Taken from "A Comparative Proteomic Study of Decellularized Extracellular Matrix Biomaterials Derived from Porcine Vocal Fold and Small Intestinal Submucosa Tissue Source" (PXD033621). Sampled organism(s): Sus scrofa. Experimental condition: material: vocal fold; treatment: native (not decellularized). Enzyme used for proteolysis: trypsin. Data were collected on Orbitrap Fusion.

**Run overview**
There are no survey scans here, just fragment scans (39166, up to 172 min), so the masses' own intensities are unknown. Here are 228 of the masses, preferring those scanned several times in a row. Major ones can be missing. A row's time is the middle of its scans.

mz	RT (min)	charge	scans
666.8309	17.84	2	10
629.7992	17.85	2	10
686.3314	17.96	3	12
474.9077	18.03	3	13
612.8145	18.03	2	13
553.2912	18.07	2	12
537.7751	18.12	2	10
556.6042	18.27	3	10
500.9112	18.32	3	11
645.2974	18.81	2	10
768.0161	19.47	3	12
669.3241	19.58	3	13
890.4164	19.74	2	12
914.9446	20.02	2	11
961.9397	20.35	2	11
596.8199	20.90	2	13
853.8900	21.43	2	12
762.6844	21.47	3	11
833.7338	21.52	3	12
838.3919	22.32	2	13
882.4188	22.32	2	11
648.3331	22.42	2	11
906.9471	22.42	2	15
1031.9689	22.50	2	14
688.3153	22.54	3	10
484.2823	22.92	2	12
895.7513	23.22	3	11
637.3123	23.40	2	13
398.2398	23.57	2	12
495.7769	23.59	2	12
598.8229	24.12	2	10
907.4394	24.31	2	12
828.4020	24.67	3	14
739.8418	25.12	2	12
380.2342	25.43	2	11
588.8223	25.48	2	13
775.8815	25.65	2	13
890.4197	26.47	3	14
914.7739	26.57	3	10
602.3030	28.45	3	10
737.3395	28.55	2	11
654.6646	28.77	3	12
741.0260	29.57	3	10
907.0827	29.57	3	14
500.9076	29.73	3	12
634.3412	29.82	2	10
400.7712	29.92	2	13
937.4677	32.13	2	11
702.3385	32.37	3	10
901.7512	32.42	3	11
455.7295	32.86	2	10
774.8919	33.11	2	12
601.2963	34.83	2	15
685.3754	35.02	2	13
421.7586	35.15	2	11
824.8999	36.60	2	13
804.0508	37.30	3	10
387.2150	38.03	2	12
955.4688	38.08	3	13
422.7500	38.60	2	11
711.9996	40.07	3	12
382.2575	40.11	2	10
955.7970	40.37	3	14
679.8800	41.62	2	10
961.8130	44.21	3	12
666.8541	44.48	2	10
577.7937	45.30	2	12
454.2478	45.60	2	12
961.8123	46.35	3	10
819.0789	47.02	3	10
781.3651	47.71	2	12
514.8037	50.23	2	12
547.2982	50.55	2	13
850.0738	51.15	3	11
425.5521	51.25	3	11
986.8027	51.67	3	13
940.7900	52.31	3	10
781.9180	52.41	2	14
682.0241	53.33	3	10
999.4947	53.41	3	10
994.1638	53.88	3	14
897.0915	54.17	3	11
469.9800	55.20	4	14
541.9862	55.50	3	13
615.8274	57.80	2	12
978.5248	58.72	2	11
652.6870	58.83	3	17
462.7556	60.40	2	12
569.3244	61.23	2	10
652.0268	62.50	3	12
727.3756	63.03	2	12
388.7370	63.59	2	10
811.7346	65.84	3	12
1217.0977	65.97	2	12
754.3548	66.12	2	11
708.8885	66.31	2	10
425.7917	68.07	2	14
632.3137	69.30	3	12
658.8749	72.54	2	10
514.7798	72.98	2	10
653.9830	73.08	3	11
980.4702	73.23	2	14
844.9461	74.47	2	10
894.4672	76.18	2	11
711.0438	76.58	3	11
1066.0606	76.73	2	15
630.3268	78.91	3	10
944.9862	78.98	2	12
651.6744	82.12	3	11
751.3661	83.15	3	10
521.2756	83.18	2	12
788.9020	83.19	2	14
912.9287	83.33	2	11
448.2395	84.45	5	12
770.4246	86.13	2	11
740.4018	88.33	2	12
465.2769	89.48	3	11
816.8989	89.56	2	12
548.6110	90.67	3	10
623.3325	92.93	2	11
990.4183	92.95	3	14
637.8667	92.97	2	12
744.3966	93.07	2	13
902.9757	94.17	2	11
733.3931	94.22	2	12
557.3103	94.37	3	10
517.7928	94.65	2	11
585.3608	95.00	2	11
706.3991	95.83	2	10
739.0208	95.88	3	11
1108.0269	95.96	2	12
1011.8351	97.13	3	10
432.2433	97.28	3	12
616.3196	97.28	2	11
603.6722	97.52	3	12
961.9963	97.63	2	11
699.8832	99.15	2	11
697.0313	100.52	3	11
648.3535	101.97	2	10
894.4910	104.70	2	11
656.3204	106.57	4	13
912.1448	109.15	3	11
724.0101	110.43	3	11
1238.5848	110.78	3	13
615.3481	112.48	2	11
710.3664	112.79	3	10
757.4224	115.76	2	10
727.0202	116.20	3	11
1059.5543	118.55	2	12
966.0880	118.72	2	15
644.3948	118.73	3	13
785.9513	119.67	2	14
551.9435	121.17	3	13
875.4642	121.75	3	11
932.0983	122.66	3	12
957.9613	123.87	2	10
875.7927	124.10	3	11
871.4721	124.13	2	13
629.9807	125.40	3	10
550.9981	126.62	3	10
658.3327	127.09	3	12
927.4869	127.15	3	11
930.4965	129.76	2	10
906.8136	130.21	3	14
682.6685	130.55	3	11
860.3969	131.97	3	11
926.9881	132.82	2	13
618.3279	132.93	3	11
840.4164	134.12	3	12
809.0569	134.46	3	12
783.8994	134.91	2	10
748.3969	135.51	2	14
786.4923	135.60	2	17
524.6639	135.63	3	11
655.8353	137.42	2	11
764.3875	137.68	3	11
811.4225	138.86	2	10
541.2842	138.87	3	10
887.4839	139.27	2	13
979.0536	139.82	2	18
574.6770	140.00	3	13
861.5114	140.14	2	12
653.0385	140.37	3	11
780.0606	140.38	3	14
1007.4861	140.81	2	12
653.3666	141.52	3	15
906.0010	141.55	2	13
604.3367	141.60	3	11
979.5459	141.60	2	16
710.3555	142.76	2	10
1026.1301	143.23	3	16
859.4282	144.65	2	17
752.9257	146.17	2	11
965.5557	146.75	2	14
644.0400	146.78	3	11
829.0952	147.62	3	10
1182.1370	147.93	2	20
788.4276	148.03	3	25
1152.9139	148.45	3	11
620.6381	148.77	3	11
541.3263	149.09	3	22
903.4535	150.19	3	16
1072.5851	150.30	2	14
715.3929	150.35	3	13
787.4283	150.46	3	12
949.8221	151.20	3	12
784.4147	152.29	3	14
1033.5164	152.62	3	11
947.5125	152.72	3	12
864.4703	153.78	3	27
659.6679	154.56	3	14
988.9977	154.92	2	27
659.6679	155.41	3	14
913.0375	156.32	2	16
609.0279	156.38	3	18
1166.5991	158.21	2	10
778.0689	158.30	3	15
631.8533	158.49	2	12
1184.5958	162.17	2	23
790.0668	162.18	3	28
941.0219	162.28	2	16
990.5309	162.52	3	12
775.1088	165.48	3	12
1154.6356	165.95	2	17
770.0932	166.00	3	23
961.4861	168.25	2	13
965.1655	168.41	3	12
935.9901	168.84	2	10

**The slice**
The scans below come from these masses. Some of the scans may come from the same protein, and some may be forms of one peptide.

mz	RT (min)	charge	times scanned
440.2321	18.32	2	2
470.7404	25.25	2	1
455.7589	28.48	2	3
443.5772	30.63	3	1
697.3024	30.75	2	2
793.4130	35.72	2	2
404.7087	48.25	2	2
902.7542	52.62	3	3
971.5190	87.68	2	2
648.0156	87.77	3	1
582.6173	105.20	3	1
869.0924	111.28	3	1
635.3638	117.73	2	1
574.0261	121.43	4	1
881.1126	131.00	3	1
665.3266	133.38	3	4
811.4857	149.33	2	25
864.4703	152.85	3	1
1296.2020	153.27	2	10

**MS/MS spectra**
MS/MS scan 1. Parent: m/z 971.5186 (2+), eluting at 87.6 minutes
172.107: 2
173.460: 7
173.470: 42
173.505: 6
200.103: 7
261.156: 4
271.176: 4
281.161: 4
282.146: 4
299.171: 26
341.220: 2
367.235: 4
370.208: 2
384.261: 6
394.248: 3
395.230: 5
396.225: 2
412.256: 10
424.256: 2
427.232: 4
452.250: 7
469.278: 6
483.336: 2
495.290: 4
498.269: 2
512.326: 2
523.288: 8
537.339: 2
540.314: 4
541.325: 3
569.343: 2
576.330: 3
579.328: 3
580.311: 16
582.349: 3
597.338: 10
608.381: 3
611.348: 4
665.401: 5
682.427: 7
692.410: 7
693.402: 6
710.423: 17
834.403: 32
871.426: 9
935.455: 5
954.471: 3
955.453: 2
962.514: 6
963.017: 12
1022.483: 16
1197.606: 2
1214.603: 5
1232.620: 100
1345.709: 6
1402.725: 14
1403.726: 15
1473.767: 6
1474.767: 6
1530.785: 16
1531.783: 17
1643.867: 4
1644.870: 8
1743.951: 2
Assignments: 261.156 is y2; 576.330 is y5; 834.403 is y7; 935.455 is y8; 1022.483 is y9; 1232.620 is y11; 1345.709 is y12; 1402.725 is y13; 1473.767 is y14; 1530.785 is y15; 1643.867 is y16; 200.103 is b2; 299.171 is b3; 412.256 is b4; 469.278 is b5; 540.314 is b6; 597.338 is b7; 710.423 is b8; 1214.603 is y11-H2O; 281.161 is b3-H2O; 282.146 is b3-NH3; 394.248 is b4-H2O; 395.230 is b4-NH3; 452.250 is b5-NH3; 523.288 is b6-NH3; 579.328 is b7-H2O; 580.311 is b7-NH3; 692.410 is b8-H2O; 172.107 is a2; 271.176 is a3; 384.261 is a4; 569.343 is a7; 682.427 is a8; 962.514 is precursor-H2O(2+); 341.220 is int AVLG; 963.017 is precursor-H2O(2+) isotope; 1403.726 is y13 isotope; 1474.767 is y14 isotope; 1531.783 is y15 isotope; 1644.870 is y16 isotope
Sequence: QAVLGAGLPISTPC(cm)TTINK
Posterior probability: 99%
Alternative assignments: none
Protein: Acetyl-CoA acetyltransferase, mitochondrial (ACAT1, A0A4X1UUQ1)

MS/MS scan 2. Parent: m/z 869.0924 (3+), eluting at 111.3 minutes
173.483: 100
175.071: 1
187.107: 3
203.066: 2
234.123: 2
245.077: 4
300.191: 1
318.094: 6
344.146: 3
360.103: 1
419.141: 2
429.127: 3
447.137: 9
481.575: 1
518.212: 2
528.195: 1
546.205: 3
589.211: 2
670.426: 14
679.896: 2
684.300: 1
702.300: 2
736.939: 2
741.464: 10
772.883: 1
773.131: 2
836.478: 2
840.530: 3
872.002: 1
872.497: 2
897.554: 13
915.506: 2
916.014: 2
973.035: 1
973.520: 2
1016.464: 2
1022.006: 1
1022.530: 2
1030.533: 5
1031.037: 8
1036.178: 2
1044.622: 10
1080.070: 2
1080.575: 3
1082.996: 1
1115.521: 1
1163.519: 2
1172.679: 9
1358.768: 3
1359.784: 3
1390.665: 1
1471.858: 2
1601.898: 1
Assignments: 670.426 is y6; 741.464 is y7; 840.530 is y8; 897.554 is y9; 1044.622 is y10; 1172.679 is y11; 1358.768 is y12; 679.896 is y12(2+); 1471.858 is y13; 836.478 is y15(2+); 872.002 is y16(2+); 915.506 is y17(2+); 973.035 is y18(2+); 1030.533 is y19(2+); 1080.070 is y20(2+); 203.066 is b2; 318.094 is b3; 447.137 is b4; 546.205 is b5; 429.127 is b4-H2O; 528.195 is b5-H2O; 1115.521 is b21-NH3(2+); 175.071 is a2; 419.141 is a4; 518.212 is a5; 344.146 is int DEV; 360.103 is int DDE; 872.497 is y16(2+) isotope; 916.014 is y17(2+) isotope; 1031.037 is y19(2+) isotope; 1080.575 is y20(2+) isotope
Sequence: SDDEVDDSAAELK(cm)QFGVAPLTIAR
Posterior probability: 75%
Alternative assignments: none
Protein: Collagen alpha-3(VI) chain (A0A8D2BFA8), if the peptide is right

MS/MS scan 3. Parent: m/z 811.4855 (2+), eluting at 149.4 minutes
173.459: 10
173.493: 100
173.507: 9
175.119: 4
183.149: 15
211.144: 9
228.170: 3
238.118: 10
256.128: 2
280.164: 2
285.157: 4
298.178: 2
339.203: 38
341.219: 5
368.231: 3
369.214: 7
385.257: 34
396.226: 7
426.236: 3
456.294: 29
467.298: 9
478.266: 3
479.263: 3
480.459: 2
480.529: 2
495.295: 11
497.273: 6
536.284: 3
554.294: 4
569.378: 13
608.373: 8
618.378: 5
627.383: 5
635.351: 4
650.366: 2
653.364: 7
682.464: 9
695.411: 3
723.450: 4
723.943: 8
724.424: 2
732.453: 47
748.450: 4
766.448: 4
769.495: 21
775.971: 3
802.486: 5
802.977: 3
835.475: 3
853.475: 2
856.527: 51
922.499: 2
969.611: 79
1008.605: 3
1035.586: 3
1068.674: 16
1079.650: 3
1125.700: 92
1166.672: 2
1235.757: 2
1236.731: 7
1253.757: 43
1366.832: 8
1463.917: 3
Assignments: 175.119 is y1; 385.257 is y3; 456.294 is y4; 569.378 is y5; 682.464 is y6; 769.495 is y7; 856.527 is y8; 969.611 is y9; 1068.674 is y10; 1125.700 is y11; 1253.757 is y12; 627.383 is y12(2+); 1366.832 is y13; 732.453 is y14(2+); 775.971 is y15(2+); 256.128 is b3; 369.214 is b4; 497.273 is b5; 554.294 is b6; 653.364 is b7; 766.448 is b8; 853.475 is b9; 1166.672 is b12; 368.231 is y3-NH3; 1235.757 is y12-H2O; 1236.731 is y12-NH3; 618.378 is y12-H2O(2+); 723.450 is y14-H2O(2+); 723.943 is y14-NH3(2+); 238.118 is b3-H2O; 479.263 is b5-H2O; 536.284 is b6-H2O; 635.351 is b7-H2O; 835.475 is b9-H2O; 922.499 is b10-H2O; 1035.586 is b11-H2O; 341.219 is a4; 802.486 is precursor-H2O(2+); 802.977 is precursor-NH3(2+); 183.149 is int PL-CO; 211.144 is int PL; 280.164 is int SPL-H2O; 285.157 is int QGV; 298.178 is int SPL; 339.203 is int PLQ; 396.226 is int PLQG; 426.236 is int SPLQ; 495.295 is int PLQGV
Sequence: ASPLQGVLSSLLAPLR
Posterior probability: 99%
Alternative assignments: none
Protein: Collagen alpha-3(VI) chain (A0A8D2BFA8)

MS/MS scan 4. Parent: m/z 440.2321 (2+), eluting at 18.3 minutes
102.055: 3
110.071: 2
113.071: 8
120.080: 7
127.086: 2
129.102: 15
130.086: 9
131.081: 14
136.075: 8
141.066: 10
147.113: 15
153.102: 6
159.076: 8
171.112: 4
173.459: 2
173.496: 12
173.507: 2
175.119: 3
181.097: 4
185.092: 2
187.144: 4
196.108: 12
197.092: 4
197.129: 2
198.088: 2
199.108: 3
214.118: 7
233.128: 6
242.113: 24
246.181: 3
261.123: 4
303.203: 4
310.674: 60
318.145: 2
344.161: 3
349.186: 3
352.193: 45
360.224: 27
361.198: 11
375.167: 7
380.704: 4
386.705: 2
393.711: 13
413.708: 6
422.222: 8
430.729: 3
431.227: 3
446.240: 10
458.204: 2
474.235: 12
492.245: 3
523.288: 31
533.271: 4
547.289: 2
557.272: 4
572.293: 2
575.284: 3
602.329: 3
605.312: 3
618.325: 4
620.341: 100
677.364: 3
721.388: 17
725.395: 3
Assignments: 147.113 is y1; 246.181 is y2; 303.203 is y3; 360.224 is y4; 523.288 is y5; 620.341 is y6; 310.674 is y6(2+); 721.388 is y7; 361.198 is y7(2+); 159.076 is b2; 129.102 is y1-H2O; 130.086 is y1-NH3; 352.193 is y7-H2O(2+); 141.066 is b2-H2O; 242.113 is b3-H2O; 131.081 is a2; 431.227 is precursor-H2O(2+); 171.112 is int TP-CO; 181.097 is int TP-H2O; 199.108 is int TP; 214.118 is int GGV; 233.128 is int PY-CO; 261.123 is int PY; 318.145 is int PYG; 375.167 is int PYGG; 474.235 is int PYGGV; 136.075 is immonium Y
Sequence: GTTPYGGVK
Posterior probability: 99%
Alternative assignments: none
Protein: Acetyl-CoA acetyltransferase, mitochondrial (ACAT1, A0A4X1UUQ1)

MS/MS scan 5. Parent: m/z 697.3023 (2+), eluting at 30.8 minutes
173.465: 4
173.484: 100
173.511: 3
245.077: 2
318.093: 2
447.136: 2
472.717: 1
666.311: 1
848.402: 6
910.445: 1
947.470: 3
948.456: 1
Assignments: 848.402 is y8; 947.470 is y9; 318.093 is b3; 447.136 is b4
Sequence: SDDEVDDSAAELK
Posterior probability: 90%
Alternative assignments: none
Protein: Collagen alpha-3(VI) chain (A0A8D2BFA8)

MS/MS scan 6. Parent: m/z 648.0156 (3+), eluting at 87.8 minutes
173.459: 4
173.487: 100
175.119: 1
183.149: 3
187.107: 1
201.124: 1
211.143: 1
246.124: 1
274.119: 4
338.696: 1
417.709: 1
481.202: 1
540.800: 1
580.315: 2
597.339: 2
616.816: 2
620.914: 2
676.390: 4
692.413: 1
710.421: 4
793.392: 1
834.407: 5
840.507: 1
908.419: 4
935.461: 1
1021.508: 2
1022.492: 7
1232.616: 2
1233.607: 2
The same neutral mass as scan 1, in a different charge state and at about the same time. The peaks in common include scan 1's b7, b8, y7, y8, y9 and y11.
Assignments: 834.407 is y7; 417.709 is y7(2+); 935.461 is y8; 1022.492 is y9; 1232.616 is y11; 616.816 is y11(2+); 597.339 is b7; 710.421 is b8; 580.315 is b7-NH3; 692.413 is b8-H2O
Sequence: QAVLGAGLPISTPC(cm)TTINK
Posterior probability: 90%
Alternative assignments: none
Protein: Acetyl-CoA acetyltransferase, mitochondrial (ACAT1, A0A4X1UUQ1)

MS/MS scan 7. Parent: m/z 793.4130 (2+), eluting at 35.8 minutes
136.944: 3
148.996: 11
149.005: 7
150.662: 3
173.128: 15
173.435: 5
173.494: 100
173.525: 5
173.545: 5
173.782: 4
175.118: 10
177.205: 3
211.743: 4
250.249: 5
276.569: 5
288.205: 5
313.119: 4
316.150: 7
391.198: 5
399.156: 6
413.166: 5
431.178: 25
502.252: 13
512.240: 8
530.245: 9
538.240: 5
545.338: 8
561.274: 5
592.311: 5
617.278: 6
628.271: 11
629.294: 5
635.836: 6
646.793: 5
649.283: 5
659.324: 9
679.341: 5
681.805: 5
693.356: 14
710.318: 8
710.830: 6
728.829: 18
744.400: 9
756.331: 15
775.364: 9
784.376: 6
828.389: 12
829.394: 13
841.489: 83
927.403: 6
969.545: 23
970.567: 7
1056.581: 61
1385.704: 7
Assignments: 175.118 is y1; 545.338 is y4; 841.489 is y7; 969.545 is y8; 1056.581 is y9; 635.836 is y11(2+); 1385.704 is y12; 693.356 is y12(2+); 316.150 is b3; 431.178 is b4; 530.245 is b5; 617.278 is b6; 413.166 is b4-H2O; 512.240 is b5-H2O; 173.128 is a2; 502.252 is a5
Sequence: SLDDVSQPAQELKR
Posterior probability: 99%
Alternative assignments: none
Protein: Collagen alpha-3(VI) chain (A0A8D2BFA8)

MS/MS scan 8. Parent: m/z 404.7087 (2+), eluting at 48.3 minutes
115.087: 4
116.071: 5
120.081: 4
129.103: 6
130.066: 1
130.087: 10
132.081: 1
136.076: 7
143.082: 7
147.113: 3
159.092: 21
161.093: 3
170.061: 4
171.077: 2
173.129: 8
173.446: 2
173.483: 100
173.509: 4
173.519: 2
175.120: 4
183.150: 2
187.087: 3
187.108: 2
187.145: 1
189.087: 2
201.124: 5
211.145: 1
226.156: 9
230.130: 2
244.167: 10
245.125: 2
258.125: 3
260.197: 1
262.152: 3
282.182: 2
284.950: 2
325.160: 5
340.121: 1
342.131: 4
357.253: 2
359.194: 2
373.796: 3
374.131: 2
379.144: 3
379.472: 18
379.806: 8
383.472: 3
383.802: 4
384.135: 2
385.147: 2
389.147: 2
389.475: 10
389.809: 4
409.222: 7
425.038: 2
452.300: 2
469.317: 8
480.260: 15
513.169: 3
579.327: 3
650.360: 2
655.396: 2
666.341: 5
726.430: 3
Assignments: 175.120 is y1; 262.152 is y2; 409.222 is y3; 480.260 is y4; 666.341 is y5; 143.082 is b2; 245.125 is y2-NH3; 325.160 is y5-NH3(2+); 115.087 is a2; 120.081 is immonium F; 159.092 is immonium W
Sequence: AAWAFSR
Posterior probability: 99%
Alternative assignments: none
Protein: Lactoylglutathione lyase (GLO1, A0A8D1JND2)

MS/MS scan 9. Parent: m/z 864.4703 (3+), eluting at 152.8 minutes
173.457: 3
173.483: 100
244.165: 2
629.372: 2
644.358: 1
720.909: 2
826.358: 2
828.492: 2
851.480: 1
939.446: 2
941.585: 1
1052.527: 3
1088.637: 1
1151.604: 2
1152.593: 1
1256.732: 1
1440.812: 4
Assignments: 244.165 is y2; 644.358 is y6; 828.492 is y8; 941.585 is y9; 1088.637 is y10; 1256.732 is y12; 1440.812 is y14; 720.909 is y14(2+); 826.358 is b8; 939.446 is b9; 1052.527 is b10; 1151.604 is b11
Sequence: NADPGELELIVPSPAFILAAESLPK
Posterior probability: 90%
Alternative assignments: none
Protein: Collagen alpha-3(VI) chain (A0A8D2BFA8)

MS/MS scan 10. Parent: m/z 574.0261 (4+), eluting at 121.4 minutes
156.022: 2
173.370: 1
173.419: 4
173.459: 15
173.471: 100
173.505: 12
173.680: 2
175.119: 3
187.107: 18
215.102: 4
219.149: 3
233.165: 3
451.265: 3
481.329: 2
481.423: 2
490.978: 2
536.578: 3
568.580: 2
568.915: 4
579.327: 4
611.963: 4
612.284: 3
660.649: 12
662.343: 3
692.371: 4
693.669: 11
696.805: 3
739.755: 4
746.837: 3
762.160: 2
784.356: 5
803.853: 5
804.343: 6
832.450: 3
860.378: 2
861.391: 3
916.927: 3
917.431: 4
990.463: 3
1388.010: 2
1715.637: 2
Assignments: 175.119 is y1; 451.265 is y3; 579.327 is y4; 803.853 is y14(2+); 860.378 is y15(2+); 916.927 is y16(2+); 990.463 is y17(2+); 215.102 is b2; 187.107 is a2; 917.431 is y16(2+) isotope
Sequence: DVVFLIDGSQTAGPEFQYIR + a calcium ion in place of two protons (+37.947 Da) (site open)
Posterior probability: 40%
Alternative assignments: none
Protein: Collagen alpha-3(VI) chain (A0A8D2BFA8), if the peptide is right

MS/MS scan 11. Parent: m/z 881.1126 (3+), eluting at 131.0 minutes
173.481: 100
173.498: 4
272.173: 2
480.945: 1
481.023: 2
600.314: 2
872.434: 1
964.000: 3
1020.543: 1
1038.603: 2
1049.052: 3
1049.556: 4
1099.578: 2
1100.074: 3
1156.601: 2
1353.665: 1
Assignments: none made
Sequence: unassigned

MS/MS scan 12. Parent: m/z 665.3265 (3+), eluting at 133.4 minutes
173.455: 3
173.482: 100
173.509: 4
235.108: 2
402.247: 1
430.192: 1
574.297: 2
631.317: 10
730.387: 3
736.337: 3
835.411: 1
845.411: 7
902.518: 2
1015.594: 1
Assignments: 402.247 is y3; 574.297 is y5; 631.317 is y6; 730.387 is y7; 845.411 is y8; 736.337 is b6; 835.411 is b7; 235.108 is a2; 430.192 is int NSLD
Sequence: DFVM(ox)NLVNSLDVGGDNIR
Posterior probability: 90%
Alternative assignments: none
Protein: Collagen alpha-3(VI) chain (A0A8D2BFA8)

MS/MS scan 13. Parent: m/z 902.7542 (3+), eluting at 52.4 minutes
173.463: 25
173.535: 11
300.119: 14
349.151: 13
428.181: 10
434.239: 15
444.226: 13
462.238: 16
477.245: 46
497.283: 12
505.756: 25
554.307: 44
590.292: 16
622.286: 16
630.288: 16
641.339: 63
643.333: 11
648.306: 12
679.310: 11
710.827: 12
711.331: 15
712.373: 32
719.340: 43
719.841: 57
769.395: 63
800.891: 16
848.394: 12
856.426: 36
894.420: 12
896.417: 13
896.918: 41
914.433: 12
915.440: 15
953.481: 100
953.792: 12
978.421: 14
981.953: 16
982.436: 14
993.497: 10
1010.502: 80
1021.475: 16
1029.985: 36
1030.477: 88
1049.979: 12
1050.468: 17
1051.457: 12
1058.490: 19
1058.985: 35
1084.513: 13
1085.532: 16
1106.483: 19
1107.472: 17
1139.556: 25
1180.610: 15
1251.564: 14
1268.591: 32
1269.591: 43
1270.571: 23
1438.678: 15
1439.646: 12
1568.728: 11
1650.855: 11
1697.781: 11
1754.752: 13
Assignments: none made
Sequence: no confident match

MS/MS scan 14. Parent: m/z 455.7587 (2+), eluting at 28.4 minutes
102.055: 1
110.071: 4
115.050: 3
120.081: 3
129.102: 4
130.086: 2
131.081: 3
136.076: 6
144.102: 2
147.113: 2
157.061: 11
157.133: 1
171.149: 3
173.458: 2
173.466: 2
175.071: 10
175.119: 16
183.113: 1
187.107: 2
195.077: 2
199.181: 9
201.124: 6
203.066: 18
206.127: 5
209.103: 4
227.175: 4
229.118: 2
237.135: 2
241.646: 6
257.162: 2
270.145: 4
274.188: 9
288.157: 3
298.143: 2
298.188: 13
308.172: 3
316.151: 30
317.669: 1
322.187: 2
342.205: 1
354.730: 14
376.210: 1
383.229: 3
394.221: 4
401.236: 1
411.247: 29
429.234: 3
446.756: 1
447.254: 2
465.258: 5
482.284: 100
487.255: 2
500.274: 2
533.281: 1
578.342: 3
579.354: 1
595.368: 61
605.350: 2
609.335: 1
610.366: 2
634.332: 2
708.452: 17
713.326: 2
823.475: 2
Assignments: 175.119 is y1; 274.188 is y2; 411.247 is y3; 482.284 is y4; 241.646 is y4(2+); 595.368 is y5; 298.188 is y5(2+); 708.452 is y6; 354.730 is y6(2+); 823.475 is y7; 203.066 is b2; 316.151 is b3; 429.234 is b4; 500.274 is b5; 257.162 is y2-NH3; 394.221 is y3-NH3; 465.258 is y4-NH3; 578.342 is y5-NH3; 298.143 is b3-H2O; 175.071 is a2; 288.157 is a3; 446.756 is precursor-H2O(2+); 199.181 is int LL-CO; 201.124 is int DL-CO; 209.103 is int AH; 227.175 is int LL; 229.118 is int DL; 237.135 is int HV; 308.172 is int AHV; 322.187 is int LAH; 342.205 is int DLL; 110.071 is immonium H
Sequence: SDLLAHVR
Posterior probability: 99%
Alternative assignments: none
Protein: Collagen alpha-3(VI) chain (A0A8D2BFA8)

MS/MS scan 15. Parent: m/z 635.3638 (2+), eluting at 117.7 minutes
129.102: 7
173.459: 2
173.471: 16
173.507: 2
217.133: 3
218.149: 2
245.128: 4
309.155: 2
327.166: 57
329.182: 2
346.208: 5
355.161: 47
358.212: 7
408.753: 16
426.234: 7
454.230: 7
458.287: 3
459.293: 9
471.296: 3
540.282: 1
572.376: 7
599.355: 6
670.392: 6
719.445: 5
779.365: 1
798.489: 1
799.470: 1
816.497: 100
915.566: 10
Assignments: 218.149 is y2; 346.208 is y3; 459.293 is y4; 572.376 is y5; 719.445 is y6; 816.497 is y7; 408.753 is y7(2+); 915.566 is y8; 458.287 is y8(2+); 355.161 is b4; 454.230 is b5; 129.102 is y1-H2O; 329.182 is y3-NH3; 799.470 is y7-NH3; 327.166 is a4; 426.234 is a5; 217.133 is int PF-CO; 245.128 is int PF; 358.212 is int PFI; 471.296 is int PFIL; 599.355 is int PFILQ; 670.392 is int PFILQA
Sequence: (pyro)-QSGVVPFILQAK
Posterior probability: 99%
Alternative assignments: none
Protein: Collagen alpha-3(VI) chain (A0A8D2BFA8)

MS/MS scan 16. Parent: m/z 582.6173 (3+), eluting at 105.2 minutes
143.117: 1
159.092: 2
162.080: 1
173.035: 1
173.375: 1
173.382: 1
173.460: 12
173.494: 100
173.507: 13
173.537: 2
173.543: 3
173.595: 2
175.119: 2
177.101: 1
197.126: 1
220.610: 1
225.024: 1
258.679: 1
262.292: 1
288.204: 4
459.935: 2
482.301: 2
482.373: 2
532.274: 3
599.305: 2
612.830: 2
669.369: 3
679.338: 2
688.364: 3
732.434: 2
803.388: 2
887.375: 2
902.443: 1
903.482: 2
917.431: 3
Assignments: 175.119 is y1; 288.204 is y2; 532.274 is y4; 688.364 is y6; 803.388 is y7; 917.431 is y8; 599.305 is b6
Sequence: EAALVDMVNDGVEDLR
Posterior probability: 90%
Alternative assignments: none
Protein: Glutathione S-transferase P (GSTP1, P80031)

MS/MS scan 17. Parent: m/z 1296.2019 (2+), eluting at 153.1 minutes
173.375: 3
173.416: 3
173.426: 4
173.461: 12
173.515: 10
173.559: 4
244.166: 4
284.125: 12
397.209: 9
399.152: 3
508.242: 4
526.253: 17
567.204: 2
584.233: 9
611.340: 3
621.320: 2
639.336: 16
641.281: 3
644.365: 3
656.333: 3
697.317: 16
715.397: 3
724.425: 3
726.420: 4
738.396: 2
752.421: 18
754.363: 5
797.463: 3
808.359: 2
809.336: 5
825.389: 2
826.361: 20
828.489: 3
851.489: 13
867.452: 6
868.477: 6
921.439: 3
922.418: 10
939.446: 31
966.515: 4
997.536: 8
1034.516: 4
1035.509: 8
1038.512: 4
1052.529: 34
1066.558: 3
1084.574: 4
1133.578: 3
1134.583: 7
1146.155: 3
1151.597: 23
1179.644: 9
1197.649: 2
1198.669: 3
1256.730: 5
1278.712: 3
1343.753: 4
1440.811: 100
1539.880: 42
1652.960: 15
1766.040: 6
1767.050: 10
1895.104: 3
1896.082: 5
Same neutral mass as scan 9, in a different charge state and at about the same time. Recurring here: scan 9's b9, b10, b11, y2, y6, y8, y12 and y14.
Assignments: 244.166 is y2; 644.365 is y6; 715.397 is y7; 828.489 is y8; 1256.730 is y12; 1343.753 is y13; 1440.811 is y14; 1539.880 is y15; 1652.960 is y16; 1766.040 is y17; 1895.104 is y18; 1146.155 is y22(2+); 584.233 is b6; 697.317 is b7; 826.361 is b8; 939.446 is b9; 1052.529 is b10; 1151.597 is b11; 567.204 is b6-NH3; 808.359 is b8-H2O; 809.336 is b8-NH3; 921.439 is b9-H2O; 922.418 is b9-NH3; 1034.516 is b10-H2O; 1035.509 is b10-NH3; 1133.578 is b11-H2O; 1134.583 is b11-NH3; 284.125 is int ADP; 397.209 is int PGEL; 399.152 is int DPGE; 526.253 is int PGELE; 639.336 is int PGELEL; 1767.050 is y17 isotope
Sequence: NADPGELELIVPSPAFILAAESLPK
Posterior probability: 99%
Alternative assignments: none
Protein: Collagen alpha-3(VI) chain (A0A8D2BFA8)

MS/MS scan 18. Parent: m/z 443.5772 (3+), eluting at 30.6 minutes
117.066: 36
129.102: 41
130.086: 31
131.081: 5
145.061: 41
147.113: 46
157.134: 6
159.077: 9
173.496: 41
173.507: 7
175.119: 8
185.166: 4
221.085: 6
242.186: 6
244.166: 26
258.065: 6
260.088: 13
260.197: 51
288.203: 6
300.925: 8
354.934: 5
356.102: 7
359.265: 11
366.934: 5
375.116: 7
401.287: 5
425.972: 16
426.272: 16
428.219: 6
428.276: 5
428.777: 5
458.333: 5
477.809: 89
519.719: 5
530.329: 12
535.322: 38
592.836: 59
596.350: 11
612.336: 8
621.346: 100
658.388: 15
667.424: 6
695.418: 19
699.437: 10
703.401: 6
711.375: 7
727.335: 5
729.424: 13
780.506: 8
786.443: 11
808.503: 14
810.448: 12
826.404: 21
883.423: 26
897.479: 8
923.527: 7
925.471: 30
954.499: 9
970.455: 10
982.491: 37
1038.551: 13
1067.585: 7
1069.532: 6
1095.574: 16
Assignments: 147.113 is y1; 260.197 is y2; 359.265 is y3; 458.333 is y4; 699.437 is y7; 428.276 is y8(2+); 477.809 is y9(2+); 535.322 is y10(2+); 592.836 is y11(2+); 621.346 is y12(2+); 145.061 is b2; 260.088 is b3; 375.116 is b4; 970.455 is b10; 1069.532 is b11; 129.102 is y1-H2O; 130.086 is y1-NH3; 242.186 is y2-H2O; 612.336 is y12-H2O(2+); 117.066 is a2; 428.777 is y8(2+) isotope
Sequence: SGDDVRGPSVVLK
Posterior probability: 99%
Alternative assignments: none
Protein: Collagen alpha-3(VI) chain (A0A8D2BFA8)
Probable co-eluting peptide: TGAQELLR [z=2] - 159.077 is b2; 175.119 is y1; 288.203 is y2; 401.287 is y3; 530.329 is y4; 658.388 is y5; 729.424 is y6; 786.443 is y7

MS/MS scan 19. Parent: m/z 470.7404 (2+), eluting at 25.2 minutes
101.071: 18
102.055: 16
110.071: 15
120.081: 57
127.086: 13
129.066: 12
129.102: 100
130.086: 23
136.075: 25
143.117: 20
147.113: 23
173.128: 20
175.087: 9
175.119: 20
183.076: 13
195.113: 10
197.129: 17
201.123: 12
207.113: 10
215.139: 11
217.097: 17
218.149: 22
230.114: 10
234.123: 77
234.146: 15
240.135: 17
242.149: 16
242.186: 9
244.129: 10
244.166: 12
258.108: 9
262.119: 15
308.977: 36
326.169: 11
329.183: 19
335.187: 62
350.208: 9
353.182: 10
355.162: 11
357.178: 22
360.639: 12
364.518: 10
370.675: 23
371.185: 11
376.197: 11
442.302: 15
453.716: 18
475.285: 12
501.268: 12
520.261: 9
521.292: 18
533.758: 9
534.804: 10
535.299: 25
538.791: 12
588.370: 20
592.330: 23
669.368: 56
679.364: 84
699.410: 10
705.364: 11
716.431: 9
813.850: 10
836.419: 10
Assignments: 147.113 is y1; 234.146 is y2; 521.292 is y5; 592.330 is y6; 679.364 is y7; 262.119 is b2; 129.102 is y1-H2O; 130.086 is y1-NH3; 234.123 is a2; 120.081 is immonium F
Sequence: NFSASSISK
Posterior probability: 99%
Alternative assignments: none
Protein: Triadin (TRDN, A0A4X1TLS9)

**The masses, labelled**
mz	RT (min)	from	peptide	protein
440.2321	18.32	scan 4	GTTPYGGVK	ACAT1
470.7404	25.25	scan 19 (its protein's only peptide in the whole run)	NFSASSISK	TRDN (rests on one peptide)
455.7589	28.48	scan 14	SDLLAHVR	Collagen alpha-3(VI) chain (A0A8D2BFA8)
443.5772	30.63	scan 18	SGDDVRGPSVVLK	Collagen alpha-3(VI) chain (A0A8D2BFA8)
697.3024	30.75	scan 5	SDDEVDDSAAELK	Collagen alpha-3(VI) chain (A0A8D2BFA8)
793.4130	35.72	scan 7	SLDDVSQPAQELKR	Collagen alpha-3(VI) chain (A0A8D2BFA8)
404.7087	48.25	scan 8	AAWAFSR	GLO1
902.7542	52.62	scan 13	unlabelled	-
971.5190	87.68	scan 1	QAVLGAGLPISTPC(cm)TTINK	ACAT1
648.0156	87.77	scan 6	QAVLGAGLPISTPC(cm)TTINK	ACAT1
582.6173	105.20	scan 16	EAALVDMVNDGVEDLR	GSTP1
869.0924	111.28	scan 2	SDDEVDDSAAELK(cm)QFGVAPLTIAR (uncertain)	Collagen alpha-3(VI) chain (A0A8D2BFA8), if the peptide is right
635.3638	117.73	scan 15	(pyro)-QSGVVPFILQAK	Collagen alpha-3(VI) chain (A0A8D2BFA8)
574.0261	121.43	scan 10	DVVFLIDGSQTAGPEFQYIR with a calcium ion in place of two protons (+37.947 Da) (unlocalised) (only a guess)	Collagen alpha-3(VI) chain (A0A8D2BFA8), if the peptide is right
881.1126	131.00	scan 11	unlabelled	-
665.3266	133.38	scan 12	DFVM(ox)NLVNSLDVGGDNIR	Collagen alpha-3(VI) chain (A0A8D2BFA8)
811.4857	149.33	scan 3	ASPLQGVLSSLLAPLR	Collagen alpha-3(VI) chain (A0A8D2BFA8)
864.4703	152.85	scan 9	NADPGELELIVPSPAFILAAESLPK	Collagen alpha-3(VI) chain (A0A8D2BFA8)
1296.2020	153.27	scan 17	NADPGELELIVPSPAFILAAESLPK	Collagen alpha-3(VI) chain (A0A8D2BFA8)

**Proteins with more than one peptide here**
- Scans 1, 4 and 6: 2 peptides of Acetyl-CoA acetyltransferase, mitochondrial (ACAT1, A0A4X1UUQ1). These scans cover residues 105-123 and 165-173 of its 426 residues.
- Scans 3, 5, 7, 9, 12, 14, 15, 17 and 18: 8 peptides of Collagen alpha-3(VI) chain (A0A8D2BFA8). These scans cover residues 560-573, 609-624, 662-679, 702-709, 967-1003, 1146-1158 and 1348-1360 of its 2911 residues. Scans 2 and 10 may belong here too.